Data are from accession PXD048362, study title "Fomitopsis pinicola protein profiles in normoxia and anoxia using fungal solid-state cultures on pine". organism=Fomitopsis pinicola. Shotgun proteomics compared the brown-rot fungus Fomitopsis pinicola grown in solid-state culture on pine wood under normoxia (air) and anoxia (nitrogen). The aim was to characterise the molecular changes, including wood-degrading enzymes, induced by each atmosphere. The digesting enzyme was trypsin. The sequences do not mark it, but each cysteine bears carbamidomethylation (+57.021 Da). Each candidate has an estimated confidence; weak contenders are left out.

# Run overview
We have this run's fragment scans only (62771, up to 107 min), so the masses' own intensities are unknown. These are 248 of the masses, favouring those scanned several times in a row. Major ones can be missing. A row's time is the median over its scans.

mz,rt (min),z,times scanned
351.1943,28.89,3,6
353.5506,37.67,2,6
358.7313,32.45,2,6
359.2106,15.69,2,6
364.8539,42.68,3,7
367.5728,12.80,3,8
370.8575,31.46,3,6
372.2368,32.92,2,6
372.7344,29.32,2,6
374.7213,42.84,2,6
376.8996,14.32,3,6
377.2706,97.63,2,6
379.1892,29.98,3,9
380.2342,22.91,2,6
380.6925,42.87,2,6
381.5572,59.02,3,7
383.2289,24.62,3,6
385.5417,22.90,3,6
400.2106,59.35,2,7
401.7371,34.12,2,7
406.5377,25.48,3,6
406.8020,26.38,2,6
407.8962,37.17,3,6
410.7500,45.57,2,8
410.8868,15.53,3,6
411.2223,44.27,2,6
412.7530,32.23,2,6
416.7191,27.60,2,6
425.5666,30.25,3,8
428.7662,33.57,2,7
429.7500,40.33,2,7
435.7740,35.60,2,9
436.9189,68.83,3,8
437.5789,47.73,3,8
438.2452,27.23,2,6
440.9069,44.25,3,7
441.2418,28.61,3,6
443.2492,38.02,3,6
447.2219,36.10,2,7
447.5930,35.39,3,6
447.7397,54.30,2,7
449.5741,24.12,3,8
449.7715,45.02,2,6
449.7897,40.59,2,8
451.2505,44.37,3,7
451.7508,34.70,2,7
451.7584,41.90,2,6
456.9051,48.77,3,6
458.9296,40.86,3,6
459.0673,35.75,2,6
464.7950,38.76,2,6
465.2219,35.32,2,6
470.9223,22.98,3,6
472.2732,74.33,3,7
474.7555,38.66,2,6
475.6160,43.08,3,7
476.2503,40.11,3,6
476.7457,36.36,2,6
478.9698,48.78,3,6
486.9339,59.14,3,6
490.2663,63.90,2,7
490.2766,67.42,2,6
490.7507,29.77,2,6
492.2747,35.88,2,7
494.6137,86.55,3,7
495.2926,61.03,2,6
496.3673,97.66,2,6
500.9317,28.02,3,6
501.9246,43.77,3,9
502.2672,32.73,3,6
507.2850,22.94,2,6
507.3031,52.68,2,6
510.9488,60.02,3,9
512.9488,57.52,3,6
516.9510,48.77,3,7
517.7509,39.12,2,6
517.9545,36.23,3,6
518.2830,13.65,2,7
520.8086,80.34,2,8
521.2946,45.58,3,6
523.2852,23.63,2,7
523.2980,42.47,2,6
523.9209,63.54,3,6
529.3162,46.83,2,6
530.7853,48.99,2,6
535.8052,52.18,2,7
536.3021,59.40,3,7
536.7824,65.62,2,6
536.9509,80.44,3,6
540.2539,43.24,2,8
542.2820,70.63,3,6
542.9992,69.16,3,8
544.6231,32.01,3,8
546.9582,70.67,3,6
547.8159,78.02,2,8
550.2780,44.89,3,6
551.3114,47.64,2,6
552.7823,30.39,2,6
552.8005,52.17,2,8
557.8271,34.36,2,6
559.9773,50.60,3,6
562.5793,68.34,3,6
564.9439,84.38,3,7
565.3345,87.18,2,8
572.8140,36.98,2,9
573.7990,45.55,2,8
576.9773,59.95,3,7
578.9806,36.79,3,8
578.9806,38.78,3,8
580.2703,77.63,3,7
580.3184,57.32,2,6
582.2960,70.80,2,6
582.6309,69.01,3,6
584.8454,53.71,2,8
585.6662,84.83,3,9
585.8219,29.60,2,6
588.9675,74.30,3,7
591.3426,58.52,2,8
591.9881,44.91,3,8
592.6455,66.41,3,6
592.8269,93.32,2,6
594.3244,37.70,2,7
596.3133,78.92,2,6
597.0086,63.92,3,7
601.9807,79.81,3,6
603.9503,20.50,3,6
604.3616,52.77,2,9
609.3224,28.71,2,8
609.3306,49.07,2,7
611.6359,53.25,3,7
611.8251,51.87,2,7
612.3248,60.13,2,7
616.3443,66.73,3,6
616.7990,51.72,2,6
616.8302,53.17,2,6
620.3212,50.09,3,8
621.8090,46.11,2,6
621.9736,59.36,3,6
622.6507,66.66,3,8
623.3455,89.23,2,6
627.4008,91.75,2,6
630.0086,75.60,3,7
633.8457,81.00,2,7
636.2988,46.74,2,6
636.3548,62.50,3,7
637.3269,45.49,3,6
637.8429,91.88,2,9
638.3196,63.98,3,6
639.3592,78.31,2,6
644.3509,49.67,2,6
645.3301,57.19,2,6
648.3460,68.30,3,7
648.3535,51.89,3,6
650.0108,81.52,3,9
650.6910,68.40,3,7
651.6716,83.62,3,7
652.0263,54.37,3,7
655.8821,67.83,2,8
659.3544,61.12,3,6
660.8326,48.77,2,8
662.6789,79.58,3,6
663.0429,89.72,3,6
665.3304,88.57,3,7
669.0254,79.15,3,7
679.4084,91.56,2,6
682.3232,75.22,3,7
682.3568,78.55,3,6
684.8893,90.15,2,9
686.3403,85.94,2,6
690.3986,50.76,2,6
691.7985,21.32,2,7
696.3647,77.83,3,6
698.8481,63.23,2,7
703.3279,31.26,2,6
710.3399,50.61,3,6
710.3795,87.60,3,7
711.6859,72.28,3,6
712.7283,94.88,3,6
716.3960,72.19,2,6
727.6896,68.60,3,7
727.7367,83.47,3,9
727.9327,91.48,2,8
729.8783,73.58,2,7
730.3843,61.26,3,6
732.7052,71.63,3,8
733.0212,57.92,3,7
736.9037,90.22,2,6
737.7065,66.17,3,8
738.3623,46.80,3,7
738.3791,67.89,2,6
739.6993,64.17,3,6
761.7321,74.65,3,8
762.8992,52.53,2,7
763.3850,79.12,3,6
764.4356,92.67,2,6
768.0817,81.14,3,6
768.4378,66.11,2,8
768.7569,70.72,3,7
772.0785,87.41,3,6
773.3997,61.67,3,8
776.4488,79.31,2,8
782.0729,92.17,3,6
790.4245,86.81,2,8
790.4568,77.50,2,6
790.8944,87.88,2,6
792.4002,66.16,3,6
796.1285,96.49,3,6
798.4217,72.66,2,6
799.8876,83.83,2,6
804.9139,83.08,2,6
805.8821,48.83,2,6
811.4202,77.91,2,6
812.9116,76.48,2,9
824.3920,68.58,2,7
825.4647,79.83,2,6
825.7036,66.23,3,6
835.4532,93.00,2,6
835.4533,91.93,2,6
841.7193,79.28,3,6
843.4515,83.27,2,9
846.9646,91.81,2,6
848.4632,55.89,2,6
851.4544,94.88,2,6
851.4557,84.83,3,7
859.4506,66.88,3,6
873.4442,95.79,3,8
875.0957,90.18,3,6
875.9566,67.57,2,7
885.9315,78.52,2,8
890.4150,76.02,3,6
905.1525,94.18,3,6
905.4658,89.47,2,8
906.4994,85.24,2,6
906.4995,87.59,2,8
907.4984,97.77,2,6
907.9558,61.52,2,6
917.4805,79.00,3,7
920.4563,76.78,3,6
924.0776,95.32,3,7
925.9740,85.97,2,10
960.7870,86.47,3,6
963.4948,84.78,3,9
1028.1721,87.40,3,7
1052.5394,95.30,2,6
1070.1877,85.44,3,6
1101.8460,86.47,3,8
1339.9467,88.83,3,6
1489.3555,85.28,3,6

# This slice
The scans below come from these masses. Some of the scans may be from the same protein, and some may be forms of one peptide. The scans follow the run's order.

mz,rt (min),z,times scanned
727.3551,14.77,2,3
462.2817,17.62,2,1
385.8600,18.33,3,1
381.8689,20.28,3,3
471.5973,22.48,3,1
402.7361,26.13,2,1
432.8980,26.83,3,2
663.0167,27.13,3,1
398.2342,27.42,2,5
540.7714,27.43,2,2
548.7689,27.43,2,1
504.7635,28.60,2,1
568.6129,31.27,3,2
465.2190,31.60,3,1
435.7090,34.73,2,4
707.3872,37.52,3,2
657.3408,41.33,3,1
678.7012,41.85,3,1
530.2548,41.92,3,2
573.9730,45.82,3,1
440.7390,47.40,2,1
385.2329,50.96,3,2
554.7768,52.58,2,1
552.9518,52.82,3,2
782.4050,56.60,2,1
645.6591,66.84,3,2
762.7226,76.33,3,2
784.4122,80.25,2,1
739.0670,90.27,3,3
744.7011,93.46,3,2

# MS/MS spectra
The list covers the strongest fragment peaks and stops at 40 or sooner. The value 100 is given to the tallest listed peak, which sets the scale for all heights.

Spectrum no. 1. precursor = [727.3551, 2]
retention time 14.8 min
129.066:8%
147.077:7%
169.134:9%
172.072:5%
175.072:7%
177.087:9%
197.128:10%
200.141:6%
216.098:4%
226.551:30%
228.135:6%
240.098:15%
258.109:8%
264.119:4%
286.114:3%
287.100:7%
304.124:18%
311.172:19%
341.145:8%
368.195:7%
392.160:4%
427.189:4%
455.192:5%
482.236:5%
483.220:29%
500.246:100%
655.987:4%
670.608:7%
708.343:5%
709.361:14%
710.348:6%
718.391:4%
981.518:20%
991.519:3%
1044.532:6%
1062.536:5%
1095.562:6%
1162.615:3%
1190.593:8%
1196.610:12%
Candidate peptides:
1) EQTNPRPPAAQSSA	90%
Explained peaks: 981.518 y10 | 240.098 b2-H2O | 1196.610 y12 | 177.087 y2 | 341.145 b3-H2O | 258.109 b2 | 1190.593 b11 | 368.195 internal PAAQ | 1095.562 y11 | 1044.532 b10-H2O | 710.348 y8-H2O | 1062.536 b10 | 708.343 b6-H2O | 455.192 b4-H2O | 264.119 y3

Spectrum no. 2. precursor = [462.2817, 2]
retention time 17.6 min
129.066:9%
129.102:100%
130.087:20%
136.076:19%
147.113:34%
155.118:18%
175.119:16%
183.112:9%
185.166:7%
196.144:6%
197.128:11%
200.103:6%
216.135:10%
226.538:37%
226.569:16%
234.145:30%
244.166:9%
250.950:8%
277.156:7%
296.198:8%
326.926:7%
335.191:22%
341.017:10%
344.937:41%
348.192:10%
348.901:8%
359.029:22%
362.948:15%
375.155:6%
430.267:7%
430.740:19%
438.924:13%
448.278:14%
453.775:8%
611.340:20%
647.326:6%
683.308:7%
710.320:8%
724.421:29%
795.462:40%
Candidate peptides:
1) KALYLTSK	99%
Explained peaks: 129.102 y1-H2O | 795.462 y7 | 147.113 y1 | 234.145 y2 | 724.421 y6 | 335.191 y3 | 611.340 y5 | 130.087 y1-NH3 | 136.076 imm. Y | 448.278 y4 | 348.192 internal ALY | 216.135 y2-H2O | 183.112 b2-NH3 | 296.198 b3-NH3 | 430.267 y4-H2O

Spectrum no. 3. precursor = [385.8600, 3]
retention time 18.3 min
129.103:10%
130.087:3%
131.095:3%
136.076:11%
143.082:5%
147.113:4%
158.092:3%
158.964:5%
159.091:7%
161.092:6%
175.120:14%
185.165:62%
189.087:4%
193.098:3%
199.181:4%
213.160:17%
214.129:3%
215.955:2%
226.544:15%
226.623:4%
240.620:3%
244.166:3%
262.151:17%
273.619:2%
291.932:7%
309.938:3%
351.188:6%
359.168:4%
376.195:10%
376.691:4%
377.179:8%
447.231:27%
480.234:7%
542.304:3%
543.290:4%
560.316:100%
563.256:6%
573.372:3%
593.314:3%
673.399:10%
Candidate peptides:
1) GRHELWDSR	99%
Explained peaks: 262.151 y2 | 175.120 y1 | 377.179 y3 | 480.234 b4 | 159.091 imm. W | 563.256 y4 | 351.188 b3 | 359.168 y3-H2O | 158.092 y1-NH3 | 593.314 b5 | 214.129 b2 | 240.620 b4 2+ | 273.619 y4-NH3 2+

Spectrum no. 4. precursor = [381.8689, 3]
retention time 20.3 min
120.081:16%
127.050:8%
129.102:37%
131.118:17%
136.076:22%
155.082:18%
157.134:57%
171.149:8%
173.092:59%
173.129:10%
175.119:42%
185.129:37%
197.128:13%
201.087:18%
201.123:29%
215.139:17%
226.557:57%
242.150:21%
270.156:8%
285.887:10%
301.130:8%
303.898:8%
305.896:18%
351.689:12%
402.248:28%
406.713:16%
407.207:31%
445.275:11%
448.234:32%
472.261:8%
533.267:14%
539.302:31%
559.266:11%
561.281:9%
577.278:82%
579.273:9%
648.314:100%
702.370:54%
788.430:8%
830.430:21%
Candidate peptides:
1) AELQYHNIR	99%
Explained peaks: 173.092 a2 | 702.370 y5 | 175.119 y1 | 407.207 y6-NH3 2+ | 539.302 y4 | 402.248 y3 | 136.076 imm. Y | 830.430 y6 | 201.087 b2 | 351.689 y5 2+ | 270.156 y4 2+ | 472.261 y7 2+

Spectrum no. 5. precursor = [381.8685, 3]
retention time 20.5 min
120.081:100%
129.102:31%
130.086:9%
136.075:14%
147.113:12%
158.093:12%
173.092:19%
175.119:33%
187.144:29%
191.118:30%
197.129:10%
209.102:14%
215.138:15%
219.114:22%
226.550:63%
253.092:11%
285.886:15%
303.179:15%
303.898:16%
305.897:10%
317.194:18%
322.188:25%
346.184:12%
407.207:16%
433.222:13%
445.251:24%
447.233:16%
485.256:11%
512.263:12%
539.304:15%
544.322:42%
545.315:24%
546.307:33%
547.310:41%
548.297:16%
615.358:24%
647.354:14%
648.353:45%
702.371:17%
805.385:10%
The same precursor as scan 4 and at about the same time. Shared peaks include scan 4's y1, y4 and y5.
Candidate peptides:
1) AELQYHNIR	90%
Explained peaks: 175.119 y1 | 173.092 a2 | 702.371 y5 | 407.207 y6-NH3 2+ | 539.304 y4 | 136.075 imm. Y | 158.093 y1-NH3

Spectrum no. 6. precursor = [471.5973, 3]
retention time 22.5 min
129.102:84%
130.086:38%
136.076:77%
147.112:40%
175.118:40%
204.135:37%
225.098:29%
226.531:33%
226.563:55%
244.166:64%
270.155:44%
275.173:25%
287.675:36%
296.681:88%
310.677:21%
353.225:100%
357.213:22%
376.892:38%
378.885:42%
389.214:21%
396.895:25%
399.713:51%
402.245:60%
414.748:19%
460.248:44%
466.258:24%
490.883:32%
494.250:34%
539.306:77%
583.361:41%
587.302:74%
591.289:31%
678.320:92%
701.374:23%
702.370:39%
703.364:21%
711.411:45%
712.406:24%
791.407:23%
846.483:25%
Against scan 4, the neutral mass is about 269.19 Da heavier. Recurring here: that scan's y1, y3, y4, y4 2+ and y5.
Candidate peptides:
1) IRAELQYHNIR	99%
Explained peaks: 136.076 imm. Y | 539.306 y4 | 402.245 y3 | 711.411 b6 | 270.155 y4 2+ | 583.361 b5 | 175.118 y1 | 702.370 y5
Probable second peptide in the scan: HSKPGLLSMANAGK [z=3] - 147.112 y1 | 204.135 y2 | 225.098 b2 | 275.173 y3 | 389.214 y4 | 460.248 y5 | 591.289 y6 | 678.320 y7 | 791.407 y8

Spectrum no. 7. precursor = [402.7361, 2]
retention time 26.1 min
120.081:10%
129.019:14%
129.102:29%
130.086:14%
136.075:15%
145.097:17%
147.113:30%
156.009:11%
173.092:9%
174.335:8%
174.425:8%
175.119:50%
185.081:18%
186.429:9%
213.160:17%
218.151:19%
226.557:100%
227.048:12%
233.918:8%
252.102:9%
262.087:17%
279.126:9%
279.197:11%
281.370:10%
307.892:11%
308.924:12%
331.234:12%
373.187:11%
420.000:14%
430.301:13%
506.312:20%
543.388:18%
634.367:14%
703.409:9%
Candidate peptides:
1) TCIVLAK	99%
Explained peaks: 147.113 y1 | 129.102 y1-H2O | 218.151 y2 | 543.388 y5 | 262.087 b2 | 130.086 y1-NH3 | 430.301 y4 | 331.234 y3 | 703.409 y6

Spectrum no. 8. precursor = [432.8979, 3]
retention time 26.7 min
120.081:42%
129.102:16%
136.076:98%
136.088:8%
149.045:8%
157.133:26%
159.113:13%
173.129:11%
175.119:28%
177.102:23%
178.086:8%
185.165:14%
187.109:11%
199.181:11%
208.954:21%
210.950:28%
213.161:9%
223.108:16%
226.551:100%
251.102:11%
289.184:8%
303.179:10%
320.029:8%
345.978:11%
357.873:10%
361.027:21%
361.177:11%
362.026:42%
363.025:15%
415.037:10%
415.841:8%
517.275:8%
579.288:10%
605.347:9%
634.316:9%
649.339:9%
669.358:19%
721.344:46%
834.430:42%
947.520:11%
Candidate peptides:
1) YSVILSSDEKR	99%
Explained peaks: 136.076 imm. Y | 721.344 y6 | 834.430 y7 | 175.119 y1 | 223.108 a2 | 947.520 y8 | 251.102 b2 | 361.177 y6 2+ | 634.316 y5

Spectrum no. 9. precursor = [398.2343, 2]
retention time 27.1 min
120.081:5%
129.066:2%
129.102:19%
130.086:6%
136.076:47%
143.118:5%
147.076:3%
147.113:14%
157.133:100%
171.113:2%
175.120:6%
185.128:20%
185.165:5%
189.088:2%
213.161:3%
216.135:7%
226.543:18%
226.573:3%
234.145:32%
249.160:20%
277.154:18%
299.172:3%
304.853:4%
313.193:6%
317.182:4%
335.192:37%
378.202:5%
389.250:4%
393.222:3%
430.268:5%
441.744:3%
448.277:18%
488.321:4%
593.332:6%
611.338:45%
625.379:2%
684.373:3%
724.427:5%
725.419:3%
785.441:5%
Against scan 2, the neutral mass is about 128.09 Da lighter. Recurring here: scan 2's y1, y2, y3, y4, y5 and y6.
Candidate peptides:
1) ALYLTSK	99%
Explained peaks: 157.133 a2 | 136.076 imm. Y | 611.338 y5 | 335.192 y3 | 234.145 y2 | 249.160 internal LY-CO | 185.128 b2 | 129.102 y1-H2O | 277.154 internal LY | 448.277 y4 | 147.113 y1 | 216.135 y2-H2O | 593.332 y5-H2O | 130.086 y1-NH3 | 430.268 y4-H2O | 724.427 y6 | 378.202 internal YLT | 317.182 y3-H2O | 189.088 internal TS

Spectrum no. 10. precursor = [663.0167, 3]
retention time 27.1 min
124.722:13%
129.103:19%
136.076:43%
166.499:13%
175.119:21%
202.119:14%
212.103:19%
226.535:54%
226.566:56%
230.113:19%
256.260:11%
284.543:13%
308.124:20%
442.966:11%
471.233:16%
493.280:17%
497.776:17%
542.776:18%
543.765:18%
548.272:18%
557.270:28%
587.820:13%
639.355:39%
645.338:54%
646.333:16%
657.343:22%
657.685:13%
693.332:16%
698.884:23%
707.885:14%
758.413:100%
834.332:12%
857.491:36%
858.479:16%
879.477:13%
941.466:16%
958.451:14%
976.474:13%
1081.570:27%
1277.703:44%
Candidate peptides:
1) QTTEIHPVSHVIAENGVR	99%
Explained peaks: 758.413 y7 | 645.338 y6 | 1277.703 y12 | 639.355 y12 2+ | 857.491 y8 | 557.270 y5-NH3 | 1081.570 y10 | 698.884 y13-H2O 2+ | 657.343 precursor-NH3 3+ | 175.119 y1 | 230.113 b2 | 212.103 b2-H2O | 497.776 y9 2+ | 693.332 b6-NH3 | 707.885 y13 2+ | 202.119 a2 | 879.477 y16 2+ | 976.474 b9-NH3

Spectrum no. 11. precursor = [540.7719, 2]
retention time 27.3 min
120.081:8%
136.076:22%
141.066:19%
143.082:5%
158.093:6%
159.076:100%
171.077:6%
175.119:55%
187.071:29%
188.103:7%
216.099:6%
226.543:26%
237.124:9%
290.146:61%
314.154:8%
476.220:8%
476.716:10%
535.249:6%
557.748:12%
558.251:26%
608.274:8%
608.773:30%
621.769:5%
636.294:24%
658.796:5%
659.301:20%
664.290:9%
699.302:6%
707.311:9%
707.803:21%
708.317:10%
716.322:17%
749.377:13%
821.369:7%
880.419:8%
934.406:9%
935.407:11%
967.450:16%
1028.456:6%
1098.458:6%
Candidate peptides:
1) ISMITSSGER	99%
Explained peaks: 175.119 y1 | 636.294 y6 | 967.450 y9 | 749.377 y7 | 314.154 b3-H2O | 880.419 y8 | 158.093 y1-NH3 | 535.249 y5

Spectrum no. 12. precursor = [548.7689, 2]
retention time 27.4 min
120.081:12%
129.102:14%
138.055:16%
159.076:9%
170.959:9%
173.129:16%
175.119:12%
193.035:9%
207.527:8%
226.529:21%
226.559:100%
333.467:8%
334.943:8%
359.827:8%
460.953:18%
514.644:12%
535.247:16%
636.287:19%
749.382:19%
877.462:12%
Against scan 11, the neutral mass is about 15.99 Da heavier. Recurring here: scan 11's y1, y5, y6 and y7.
Candidate peptides:
1) ISM[Oxidation]ITSSGER	90%
Explained peaks: 749.382 y7 | 636.287 y6 | 173.129 a2 | 535.247 y5 | 175.119 y1

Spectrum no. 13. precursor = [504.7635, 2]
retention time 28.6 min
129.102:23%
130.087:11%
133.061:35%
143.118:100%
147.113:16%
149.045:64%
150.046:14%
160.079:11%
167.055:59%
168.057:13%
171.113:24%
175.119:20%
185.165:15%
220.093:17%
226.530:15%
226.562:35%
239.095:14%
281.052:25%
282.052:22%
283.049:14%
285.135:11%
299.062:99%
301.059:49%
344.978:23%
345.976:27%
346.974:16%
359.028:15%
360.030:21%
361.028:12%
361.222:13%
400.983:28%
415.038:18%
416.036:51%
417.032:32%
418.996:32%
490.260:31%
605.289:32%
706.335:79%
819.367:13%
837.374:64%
Candidate peptides: none found
Some peaks fit a peptide that may have been co-isolated: GLMTDESVR [z=2] - 171.113 b2 | 175.119 y1 | 361.222 y3 | 490.260 y4 | 605.289 y5 | 706.335 y6 | 837.374 y7

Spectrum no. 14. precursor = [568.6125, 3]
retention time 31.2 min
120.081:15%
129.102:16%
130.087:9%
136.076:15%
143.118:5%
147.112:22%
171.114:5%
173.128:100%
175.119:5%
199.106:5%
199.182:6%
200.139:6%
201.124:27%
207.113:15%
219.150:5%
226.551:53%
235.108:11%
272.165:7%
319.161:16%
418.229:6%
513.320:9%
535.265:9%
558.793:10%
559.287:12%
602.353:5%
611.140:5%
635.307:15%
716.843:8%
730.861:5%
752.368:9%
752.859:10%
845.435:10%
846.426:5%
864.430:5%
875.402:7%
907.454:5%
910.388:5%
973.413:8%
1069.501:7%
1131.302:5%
Candidate peptides:
1) SIAYAESHDQALVGDK	99%
Explained peaks: 173.128 a2 | 201.124 b2 | 147.112 y1 | 319.161 y3 | 129.102 y1-H2O | 635.307 b6 | 207.113 internal AY-CO | 136.076 imm. Y | 235.108 internal AY | 845.435 y8 | 130.087 y1-NH3 | 752.368 y14 2+ | 535.265 y10 2+ | 716.843 y13 2+ | 272.165 b3 | 418.229 y4 | 602.353 y6

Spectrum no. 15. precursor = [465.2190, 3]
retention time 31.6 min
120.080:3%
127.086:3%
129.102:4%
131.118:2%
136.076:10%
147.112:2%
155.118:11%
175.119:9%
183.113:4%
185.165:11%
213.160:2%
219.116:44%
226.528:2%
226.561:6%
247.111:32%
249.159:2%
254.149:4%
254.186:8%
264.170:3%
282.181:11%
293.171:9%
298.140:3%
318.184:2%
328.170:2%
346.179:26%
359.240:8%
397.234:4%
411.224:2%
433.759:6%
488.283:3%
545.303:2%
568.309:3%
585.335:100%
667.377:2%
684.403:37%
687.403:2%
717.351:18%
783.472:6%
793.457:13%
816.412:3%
Candidate peptides: none found
Some peaks fit a peptide that may have been co-isolated: M[Oxidation]VVPEALR [z=2] - 175.119 y1 | 247.111 b2 | 346.179 b3 | 359.240 y3 | 488.283 y4 | 585.335 y5 | 684.403 y6 | 783.472 y7

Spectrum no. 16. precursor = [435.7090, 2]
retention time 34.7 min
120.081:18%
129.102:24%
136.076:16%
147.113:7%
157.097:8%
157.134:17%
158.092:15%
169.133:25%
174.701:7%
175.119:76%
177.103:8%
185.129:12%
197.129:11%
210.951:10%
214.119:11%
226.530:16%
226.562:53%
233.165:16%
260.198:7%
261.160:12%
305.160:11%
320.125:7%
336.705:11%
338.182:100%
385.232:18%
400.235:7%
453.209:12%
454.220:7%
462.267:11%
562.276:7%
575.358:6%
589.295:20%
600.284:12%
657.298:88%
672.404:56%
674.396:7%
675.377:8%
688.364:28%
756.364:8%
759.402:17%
Candidate peptides:
1) GGVGFDYR	99%
Explained peaks: 338.182 y2 | 657.298 y5 | 175.119 y1 | 129.102 internal GV-CO | 120.081 imm. F | 136.076 imm. Y | 158.092 y1-NH3 | 600.284 y4 | 453.209 y3 | 214.119 b3 | 157.097 internal GV | 756.364 y6 | 320.125 internal GFD

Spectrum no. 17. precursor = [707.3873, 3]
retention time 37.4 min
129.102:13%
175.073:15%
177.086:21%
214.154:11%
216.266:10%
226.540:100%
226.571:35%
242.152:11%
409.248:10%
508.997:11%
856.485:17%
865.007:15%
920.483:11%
Candidate peptides:
1) QLLALKEQTNPRPPAAQSSA	60%
Explained peaks: 177.086 y2 | 856.485 b16-NH3 2+ | 865.007 b16 2+ | 214.154 a2 | 242.152 b2 | 409.248 b4-NH3

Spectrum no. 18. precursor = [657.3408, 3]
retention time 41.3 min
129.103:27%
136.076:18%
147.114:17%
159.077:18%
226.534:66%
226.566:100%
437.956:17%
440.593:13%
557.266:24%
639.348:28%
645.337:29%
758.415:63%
Relative to scan 10, the neutral mass is about 17.03 Da lighter. Shared peaks include that scan's y6, y7 and y12 2+.
Candidate peptides:
1) [Gln->pyro-Glu]-QTTEIHPVSHVIAENGVR	60%
Explained peaks: 758.415 y7 | 645.337 y6 | 639.348 y12 2+ | 557.266 b10 2+

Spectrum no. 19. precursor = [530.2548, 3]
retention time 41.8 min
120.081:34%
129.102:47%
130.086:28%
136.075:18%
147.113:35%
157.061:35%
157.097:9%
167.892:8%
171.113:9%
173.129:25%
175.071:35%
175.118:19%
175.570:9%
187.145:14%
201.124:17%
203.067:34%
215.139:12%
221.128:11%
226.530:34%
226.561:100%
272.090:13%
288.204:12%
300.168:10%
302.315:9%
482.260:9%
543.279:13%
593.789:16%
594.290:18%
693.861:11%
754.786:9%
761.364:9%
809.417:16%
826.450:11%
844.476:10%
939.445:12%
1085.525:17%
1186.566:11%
Candidate peptides:
1) SDSLTFEERETFK	90%
Explained peaks: 129.102 y1-H2O | 175.071 a2 | 147.113 y1 | 203.067 b2 | 120.081 imm. F | 130.086 y1-NH3 | 594.290 y9 2+ iso1 | 1085.525 y8 | 593.789 y9 2+ | 809.417 y6 | 272.090 b3-H2O | 1186.566 y9

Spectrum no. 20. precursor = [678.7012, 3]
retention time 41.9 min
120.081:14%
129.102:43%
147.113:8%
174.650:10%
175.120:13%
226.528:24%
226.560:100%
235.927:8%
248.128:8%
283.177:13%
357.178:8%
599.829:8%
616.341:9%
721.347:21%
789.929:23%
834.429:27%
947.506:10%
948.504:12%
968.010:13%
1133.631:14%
Relative to scan 8, the neutral mass is about 737.41 Da heavier. Recurring here: that scan's y1, y6, y7 and y8.
Candidate peptides:
1) VGVEAPGKYSVILSSDEKR	90%
Explained peaks: 129.102 a2 | 834.429 y7 | 789.929 y14 2+ | 721.347 y6 | 1133.631 y10 | 283.177 internal PGK | 175.120 y1 | 968.010 y18 2+ | 947.506 y8 | 357.178 internal GVEA

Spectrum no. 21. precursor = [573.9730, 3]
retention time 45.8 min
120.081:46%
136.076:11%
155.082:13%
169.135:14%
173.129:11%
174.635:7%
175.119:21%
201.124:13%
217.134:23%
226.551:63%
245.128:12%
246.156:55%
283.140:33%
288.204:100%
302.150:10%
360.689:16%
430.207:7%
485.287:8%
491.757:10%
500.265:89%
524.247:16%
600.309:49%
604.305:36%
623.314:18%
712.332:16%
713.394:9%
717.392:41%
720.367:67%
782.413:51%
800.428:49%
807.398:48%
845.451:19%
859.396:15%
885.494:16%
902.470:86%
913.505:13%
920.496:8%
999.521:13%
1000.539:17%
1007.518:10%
Candidate peptides:
1) RVTQDLSISPVYDAR	99%
Explained peaks: 902.470 y8-H2O | 720.367 y6 | 246.156 y2 | 782.413 y14 2+ | 800.428 b7 | 600.309 b5 | 807.398 y7 | 120.081 b2-NH3 2+ | 175.119 y1 | 623.314 y5 | 1000.539 b9 | 360.689 y6 2+ | 524.247 y4 | 913.505 b8 | 201.124 internal VT | 136.076 imm. Y | 173.129 internal VT-CO | 1007.518 y9 | 713.394 b6 | 485.287 b4
Probable second peptide in the scan: FPGQLNSDLR [z=2] - 245.128 b2 | 288.204 y2 | 302.150 b3 | 430.207 b4 | 604.305 y5 | 717.392 y6 | 845.451 y7 | 859.396 b8 | 999.521 y9

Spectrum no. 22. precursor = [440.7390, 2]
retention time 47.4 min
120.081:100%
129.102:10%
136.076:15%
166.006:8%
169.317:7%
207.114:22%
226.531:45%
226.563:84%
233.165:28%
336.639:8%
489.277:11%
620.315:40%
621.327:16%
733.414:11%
Candidate peptides:
1) FLMSNLR	85%
Explained peaks: 120.081 imm. F | 620.315 y5 | 233.165 a2 | 489.277 y4 | 733.414 y6

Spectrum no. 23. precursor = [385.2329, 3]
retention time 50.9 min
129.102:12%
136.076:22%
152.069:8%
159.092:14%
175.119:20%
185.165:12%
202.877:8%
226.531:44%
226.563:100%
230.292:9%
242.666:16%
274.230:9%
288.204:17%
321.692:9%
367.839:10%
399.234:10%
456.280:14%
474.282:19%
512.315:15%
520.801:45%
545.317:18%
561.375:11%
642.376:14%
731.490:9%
Candidate peptides:
1) IERLPAWIR	99%
Explained peaks: 520.801 y8 2+ | 175.119 y1 | 474.282 y3 | 545.317 y4 | 288.204 y2 | 512.315 b4 | 456.280 y7 2+ | 642.376 y5 | 159.092 imm. W | 399.234 b3 | 321.692 y5 2+

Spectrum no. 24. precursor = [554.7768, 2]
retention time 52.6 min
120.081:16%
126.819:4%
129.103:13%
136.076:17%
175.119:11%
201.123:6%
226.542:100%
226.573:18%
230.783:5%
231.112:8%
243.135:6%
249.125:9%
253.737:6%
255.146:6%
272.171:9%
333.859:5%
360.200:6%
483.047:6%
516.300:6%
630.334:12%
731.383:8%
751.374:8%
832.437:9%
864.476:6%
Candidate peptides:
1) EFTTNMLPR	99%
Explained peaks: 120.081 imm. F | 630.334 y5 | 175.119 y1 | 249.125 a2 | 832.437 y7 | 272.171 y2 | 731.383 y6 | 255.146 y2-NH3 | 516.300 y4

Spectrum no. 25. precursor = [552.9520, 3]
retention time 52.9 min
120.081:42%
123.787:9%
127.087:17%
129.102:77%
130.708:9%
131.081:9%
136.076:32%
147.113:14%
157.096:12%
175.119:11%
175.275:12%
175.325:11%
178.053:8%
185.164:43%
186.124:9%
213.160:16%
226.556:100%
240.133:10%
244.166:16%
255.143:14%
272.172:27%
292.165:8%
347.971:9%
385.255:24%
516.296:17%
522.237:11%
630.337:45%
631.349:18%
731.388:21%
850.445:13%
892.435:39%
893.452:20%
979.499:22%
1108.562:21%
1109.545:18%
Compared with scan 24, this peptide measures about 548.30 Da heavier. The peaks in common include scan 24's y1, y2, y4, y5 and y6.
Candidate peptides:
1) VGTYKEFTTNMLPR	99%
Explained peaks: 129.102 a2 | 630.337 y5 | 120.081 imm. F | 136.076 imm. Y | 272.172 y2 | 385.255 y3 | 979.499 y8 | 731.388 y6 | 516.296 y4 | 255.143 y2-NH3 | 157.096 b2 | 175.119 y1 | 240.133 b3-H2O | 292.165 internal YK

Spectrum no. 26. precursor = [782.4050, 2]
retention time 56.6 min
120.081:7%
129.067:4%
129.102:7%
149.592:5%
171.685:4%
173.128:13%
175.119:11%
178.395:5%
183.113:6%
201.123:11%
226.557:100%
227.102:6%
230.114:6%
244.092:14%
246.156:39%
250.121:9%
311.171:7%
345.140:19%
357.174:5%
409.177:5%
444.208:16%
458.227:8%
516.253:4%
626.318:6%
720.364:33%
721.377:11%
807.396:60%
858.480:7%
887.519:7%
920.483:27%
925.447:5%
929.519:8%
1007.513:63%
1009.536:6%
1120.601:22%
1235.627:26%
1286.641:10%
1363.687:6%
Against scan 21, the neutral mass is about 156.10 Da lighter. The peaks in common include that scan's y1, y2, y6, y7 and y9. Moved by the same mass: that scan's b5 to 444.208 (b4 here).
Candidate peptides:
1) VTQDLSISPVYDAR	99%
Explained peaks: 1007.513 y9 | 807.396 y7 | 246.156 y2 | 720.364 y6 | 920.483 y8 | 1235.627 y11 | 1120.601 y10 | 345.140 internal TQD | 444.208 b4 | 244.092 internal QD | 173.128 a2 | 175.119 y1 | 201.123 b2 | 458.227 internal TQDL | 311.171 b3-H2O | 230.114 internal TQ | 626.318 b6-H2O | 1363.687 y12 | 183.113 b2-H2O | 357.174 internal QDL

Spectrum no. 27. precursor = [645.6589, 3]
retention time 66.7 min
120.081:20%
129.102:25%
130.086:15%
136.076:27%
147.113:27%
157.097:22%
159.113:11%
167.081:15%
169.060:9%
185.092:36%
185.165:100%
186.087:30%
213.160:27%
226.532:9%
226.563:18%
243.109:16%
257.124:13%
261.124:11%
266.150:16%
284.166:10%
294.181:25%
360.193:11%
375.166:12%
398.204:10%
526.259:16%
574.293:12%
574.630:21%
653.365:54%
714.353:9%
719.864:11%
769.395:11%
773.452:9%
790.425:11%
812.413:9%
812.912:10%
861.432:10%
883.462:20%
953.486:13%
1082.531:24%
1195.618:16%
Candidate peptides:
1) ANAYVGFDTITQQIEHK	90%
Explained peaks: 186.087 b2 | 136.076 imm. Y | 147.113 y1 | 129.102 y1-H2O | 883.462 y7 | 120.081 imm. F | 1195.618 y10-NH3 | 130.086 y1-NH3 | 257.124 b3 | 169.060 b2-NH3
Probable second peptide in the scan: VIPSVNQIEYHPYVFK [z=3] - 213.160 b2 | 294.181 y2 | 653.365 y5 | 790.425 y6 | 953.486 y7 | 1082.531 y8

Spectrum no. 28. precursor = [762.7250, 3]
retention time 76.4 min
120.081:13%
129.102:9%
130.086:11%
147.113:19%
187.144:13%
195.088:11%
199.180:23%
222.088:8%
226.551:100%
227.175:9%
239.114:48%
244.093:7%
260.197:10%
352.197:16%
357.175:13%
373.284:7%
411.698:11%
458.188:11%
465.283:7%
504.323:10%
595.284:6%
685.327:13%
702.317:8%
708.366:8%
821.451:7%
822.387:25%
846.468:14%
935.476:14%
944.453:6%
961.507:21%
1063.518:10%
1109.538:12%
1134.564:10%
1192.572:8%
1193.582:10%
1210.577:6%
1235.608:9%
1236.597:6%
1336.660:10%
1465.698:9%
Candidate peptides:
1) THLQDLIETTAQIHYEAFR	99%
Explained peaks: 239.114 b2 | 822.387 y6 | 352.197 b3 | 935.476 y7 | 685.327 y5 | 357.175 internal LQD | 120.081 imm. F | 411.698 y6 2+ | 1336.660 y11 | 1134.564 y9 | 1063.518 y8 | 1235.608 y10 | 1465.698 y12 | 708.366 b6 | 821.451 b7 | 595.284 b5

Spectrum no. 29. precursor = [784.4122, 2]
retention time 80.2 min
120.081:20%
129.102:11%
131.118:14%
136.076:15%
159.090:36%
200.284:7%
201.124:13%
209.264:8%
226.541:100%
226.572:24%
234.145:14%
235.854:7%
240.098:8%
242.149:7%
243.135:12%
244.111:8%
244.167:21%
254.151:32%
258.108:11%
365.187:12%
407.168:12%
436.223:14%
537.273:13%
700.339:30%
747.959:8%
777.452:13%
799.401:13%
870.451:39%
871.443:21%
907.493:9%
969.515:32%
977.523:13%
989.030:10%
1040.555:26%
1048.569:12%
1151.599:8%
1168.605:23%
Candidate peptides:
1) YGWLAAEPAYVSLK	90%
Explained peaks: 159.090 imm. W | 136.076 imm. Y | 977.523 y9 | 777.452 y7 | 1048.569 y10 | 407.168 b3 | 129.102 y1-H2O

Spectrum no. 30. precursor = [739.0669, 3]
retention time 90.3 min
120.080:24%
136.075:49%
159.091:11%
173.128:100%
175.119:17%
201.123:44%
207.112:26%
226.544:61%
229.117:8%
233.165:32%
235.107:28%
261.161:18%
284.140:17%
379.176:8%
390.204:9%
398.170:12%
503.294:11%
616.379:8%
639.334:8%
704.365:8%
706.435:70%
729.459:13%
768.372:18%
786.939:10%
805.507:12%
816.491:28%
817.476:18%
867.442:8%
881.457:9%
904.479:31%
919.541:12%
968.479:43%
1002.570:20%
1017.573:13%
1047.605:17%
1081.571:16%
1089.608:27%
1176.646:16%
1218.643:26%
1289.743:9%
Candidate peptides:
1) TVLDVDPWLEQNVPAIIHR	99%
Explained peaks: 173.128 a2 | 706.435 y6 | 201.123 b2 | 261.161 y4-NH3 2+ | 768.372 internal PWLEQN | 175.119 y1 | 1047.605 y9 | 1176.646 y10 | 805.507 y7 | 919.541 y8 | 159.091 imm. W | 786.939 y13 2+ | 1289.743 y11
Probable second peptide in the scan: FLESWSLLTQVR [z=2] - 390.204 b3 | 503.294 y4 | 616.379 y5 | 729.459 y6 | 816.491 y7 | 1002.570 y8 | 1089.608 y9 | 1218.643 y10

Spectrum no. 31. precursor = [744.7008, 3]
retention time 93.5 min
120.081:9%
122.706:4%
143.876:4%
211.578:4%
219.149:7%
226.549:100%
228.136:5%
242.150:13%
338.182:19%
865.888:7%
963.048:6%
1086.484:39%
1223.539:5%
Candidate peptides:
1) AGLLFVFNFHPTNSFSDYR	90%
Explained peaks: 1086.484 y9 | 338.182 y2 | 242.150 b3 | 120.081 imm. F | 865.888 y14 2+ | 1223.539 y10

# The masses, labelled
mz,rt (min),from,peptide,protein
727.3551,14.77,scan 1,EQTNPRPPAAQSSA,Septin-type G domain-containing protein (S8FL02)
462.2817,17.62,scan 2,KALYLTSK,GroES-like protein (A0A165NSC7)
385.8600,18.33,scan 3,GRHELWDSR,"1,4-alpha-glucan-branching enzyme (S8F0M0)"
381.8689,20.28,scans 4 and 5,AELQYHNIR,Septin-type G domain-containing protein (S8FL02)
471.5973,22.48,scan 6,IRAELQYHNIR,Septin-type G domain-containing protein (S8FL02)
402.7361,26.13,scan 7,TCIVLAK,"1,4-alpha-glucan-branching enzyme (S8F0M0)"
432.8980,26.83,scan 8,YSVILSSDEKR,"1,4-alpha-glucan-branching enzyme (S8F0M0)"
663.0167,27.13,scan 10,QTTEIHPVSHVIAENGVR,Septin-type G domain-containing protein (S8FL02)
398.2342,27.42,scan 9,ALYLTSK,GroES-like protein (A0A165NSC7)
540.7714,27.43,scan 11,ISMITSSGER,"1,4-alpha-glucan-branching enzyme (S8F0M0)"
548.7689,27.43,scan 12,ISM[Oxidation]ITSSGER,"1,4-alpha-glucan-branching enzyme (S8F0M0)"
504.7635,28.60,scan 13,unknown,-
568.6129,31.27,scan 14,SIAYAESHDQALVGDK,"1,4-alpha-glucan-branching enzyme (S8F0M0)"
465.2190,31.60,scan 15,unknown,-
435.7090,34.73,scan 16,GGVGFDYR,"1,4-alpha-glucan-branching enzyme (S8F0M0)"
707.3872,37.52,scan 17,QLLALKEQTNPRPPAAQSSA (uncertain),"Septin-type G domain-containing protein (S8FL02), if the peptide is right"
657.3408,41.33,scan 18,[Gln->pyro-Glu]-QTTEIHPVSHVIAENGVR (uncertain),"Septin-type G domain-containing protein (S8FL02), if the peptide is right"
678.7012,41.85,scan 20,VGVEAPGKYSVILSSDEKR,"1,4-alpha-glucan-branching enzyme (S8F0M0)"
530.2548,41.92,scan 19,SDSLTFEERETFK,Septin-type G domain-containing protein (S8FL02)
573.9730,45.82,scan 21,RVTQDLSISPVYDAR,"1,4-alpha-glucan-branching enzyme (S8F0M0)"
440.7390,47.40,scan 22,FLMSNLR,"1,4-alpha-glucan-branching enzyme (S8F0M0)"
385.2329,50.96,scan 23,IERLPAWIR,"1,4-alpha-glucan-branching enzyme (S8F0M0)"
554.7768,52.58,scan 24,EFTTNMLPR,"1,4-alpha-glucan-branching enzyme (S8F0M0)"
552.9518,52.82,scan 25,VGTYKEFTTNMLPR,"1,4-alpha-glucan-branching enzyme (S8F0M0)"
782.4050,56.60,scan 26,VTQDLSISPVYDAR,"1,4-alpha-glucan-branching enzyme (S8F0M0)"
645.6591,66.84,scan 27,ANAYVGFDTITQQIEHK,Septin-type G domain-containing protein (S8FL02)
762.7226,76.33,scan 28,THLQDLIETTAQIHYEAFR,Septin-type G domain-containing protein (S8FL02)
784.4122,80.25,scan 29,YGWLAAEPAYVSLK,"1,4-alpha-glucan-branching enzyme (S8F0M0)"
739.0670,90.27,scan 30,TVLDVDPWLEQNVPAIIHR,"1,4-alpha-glucan-branching enzyme (S8F0M0)"
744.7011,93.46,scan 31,AGLLFVFNFHPTNSFSDYR,"1,4-alpha-glucan-branching enzyme (S8F0M0)"

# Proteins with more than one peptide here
- Scans 1, 4, 5, 6, 10, 19, 27 and 28: 7 peptides of Septin-type G domain-containing protein (FOMPIDRAFT_1024398, S8FL02, Fomitopsis schrenkii). These scans cover residues 13-29, 76-93, 184-196, 199-209, 281-299 and 308-321 of its 321 residues. Scans 17 and 18 may belong here too.
- Scans 2 and 9: 2 peptides of GroES-like protein (DAEQUDRAFT_729357, A0A165NSC7, Daedalea quercina). These scans cover residues 5-12 of its 349 residues.
- Scans 3, 7, 8, 11, 12, 14, 16, 20, 21, 22, 23, 24, 25, 26, 29, 30 and 31: 16 peptides of 1,4-alpha-glucan-branching enzyme (FOMPIDRAFT_61895, S8F0M0, Fomitopsis schrenkii). These scans cover residues 10-28, 124-157, 196-209, 300-308, 320-326, 410-417, 456-471, 577-590, 602-639 and 675-681 of its 681 residues.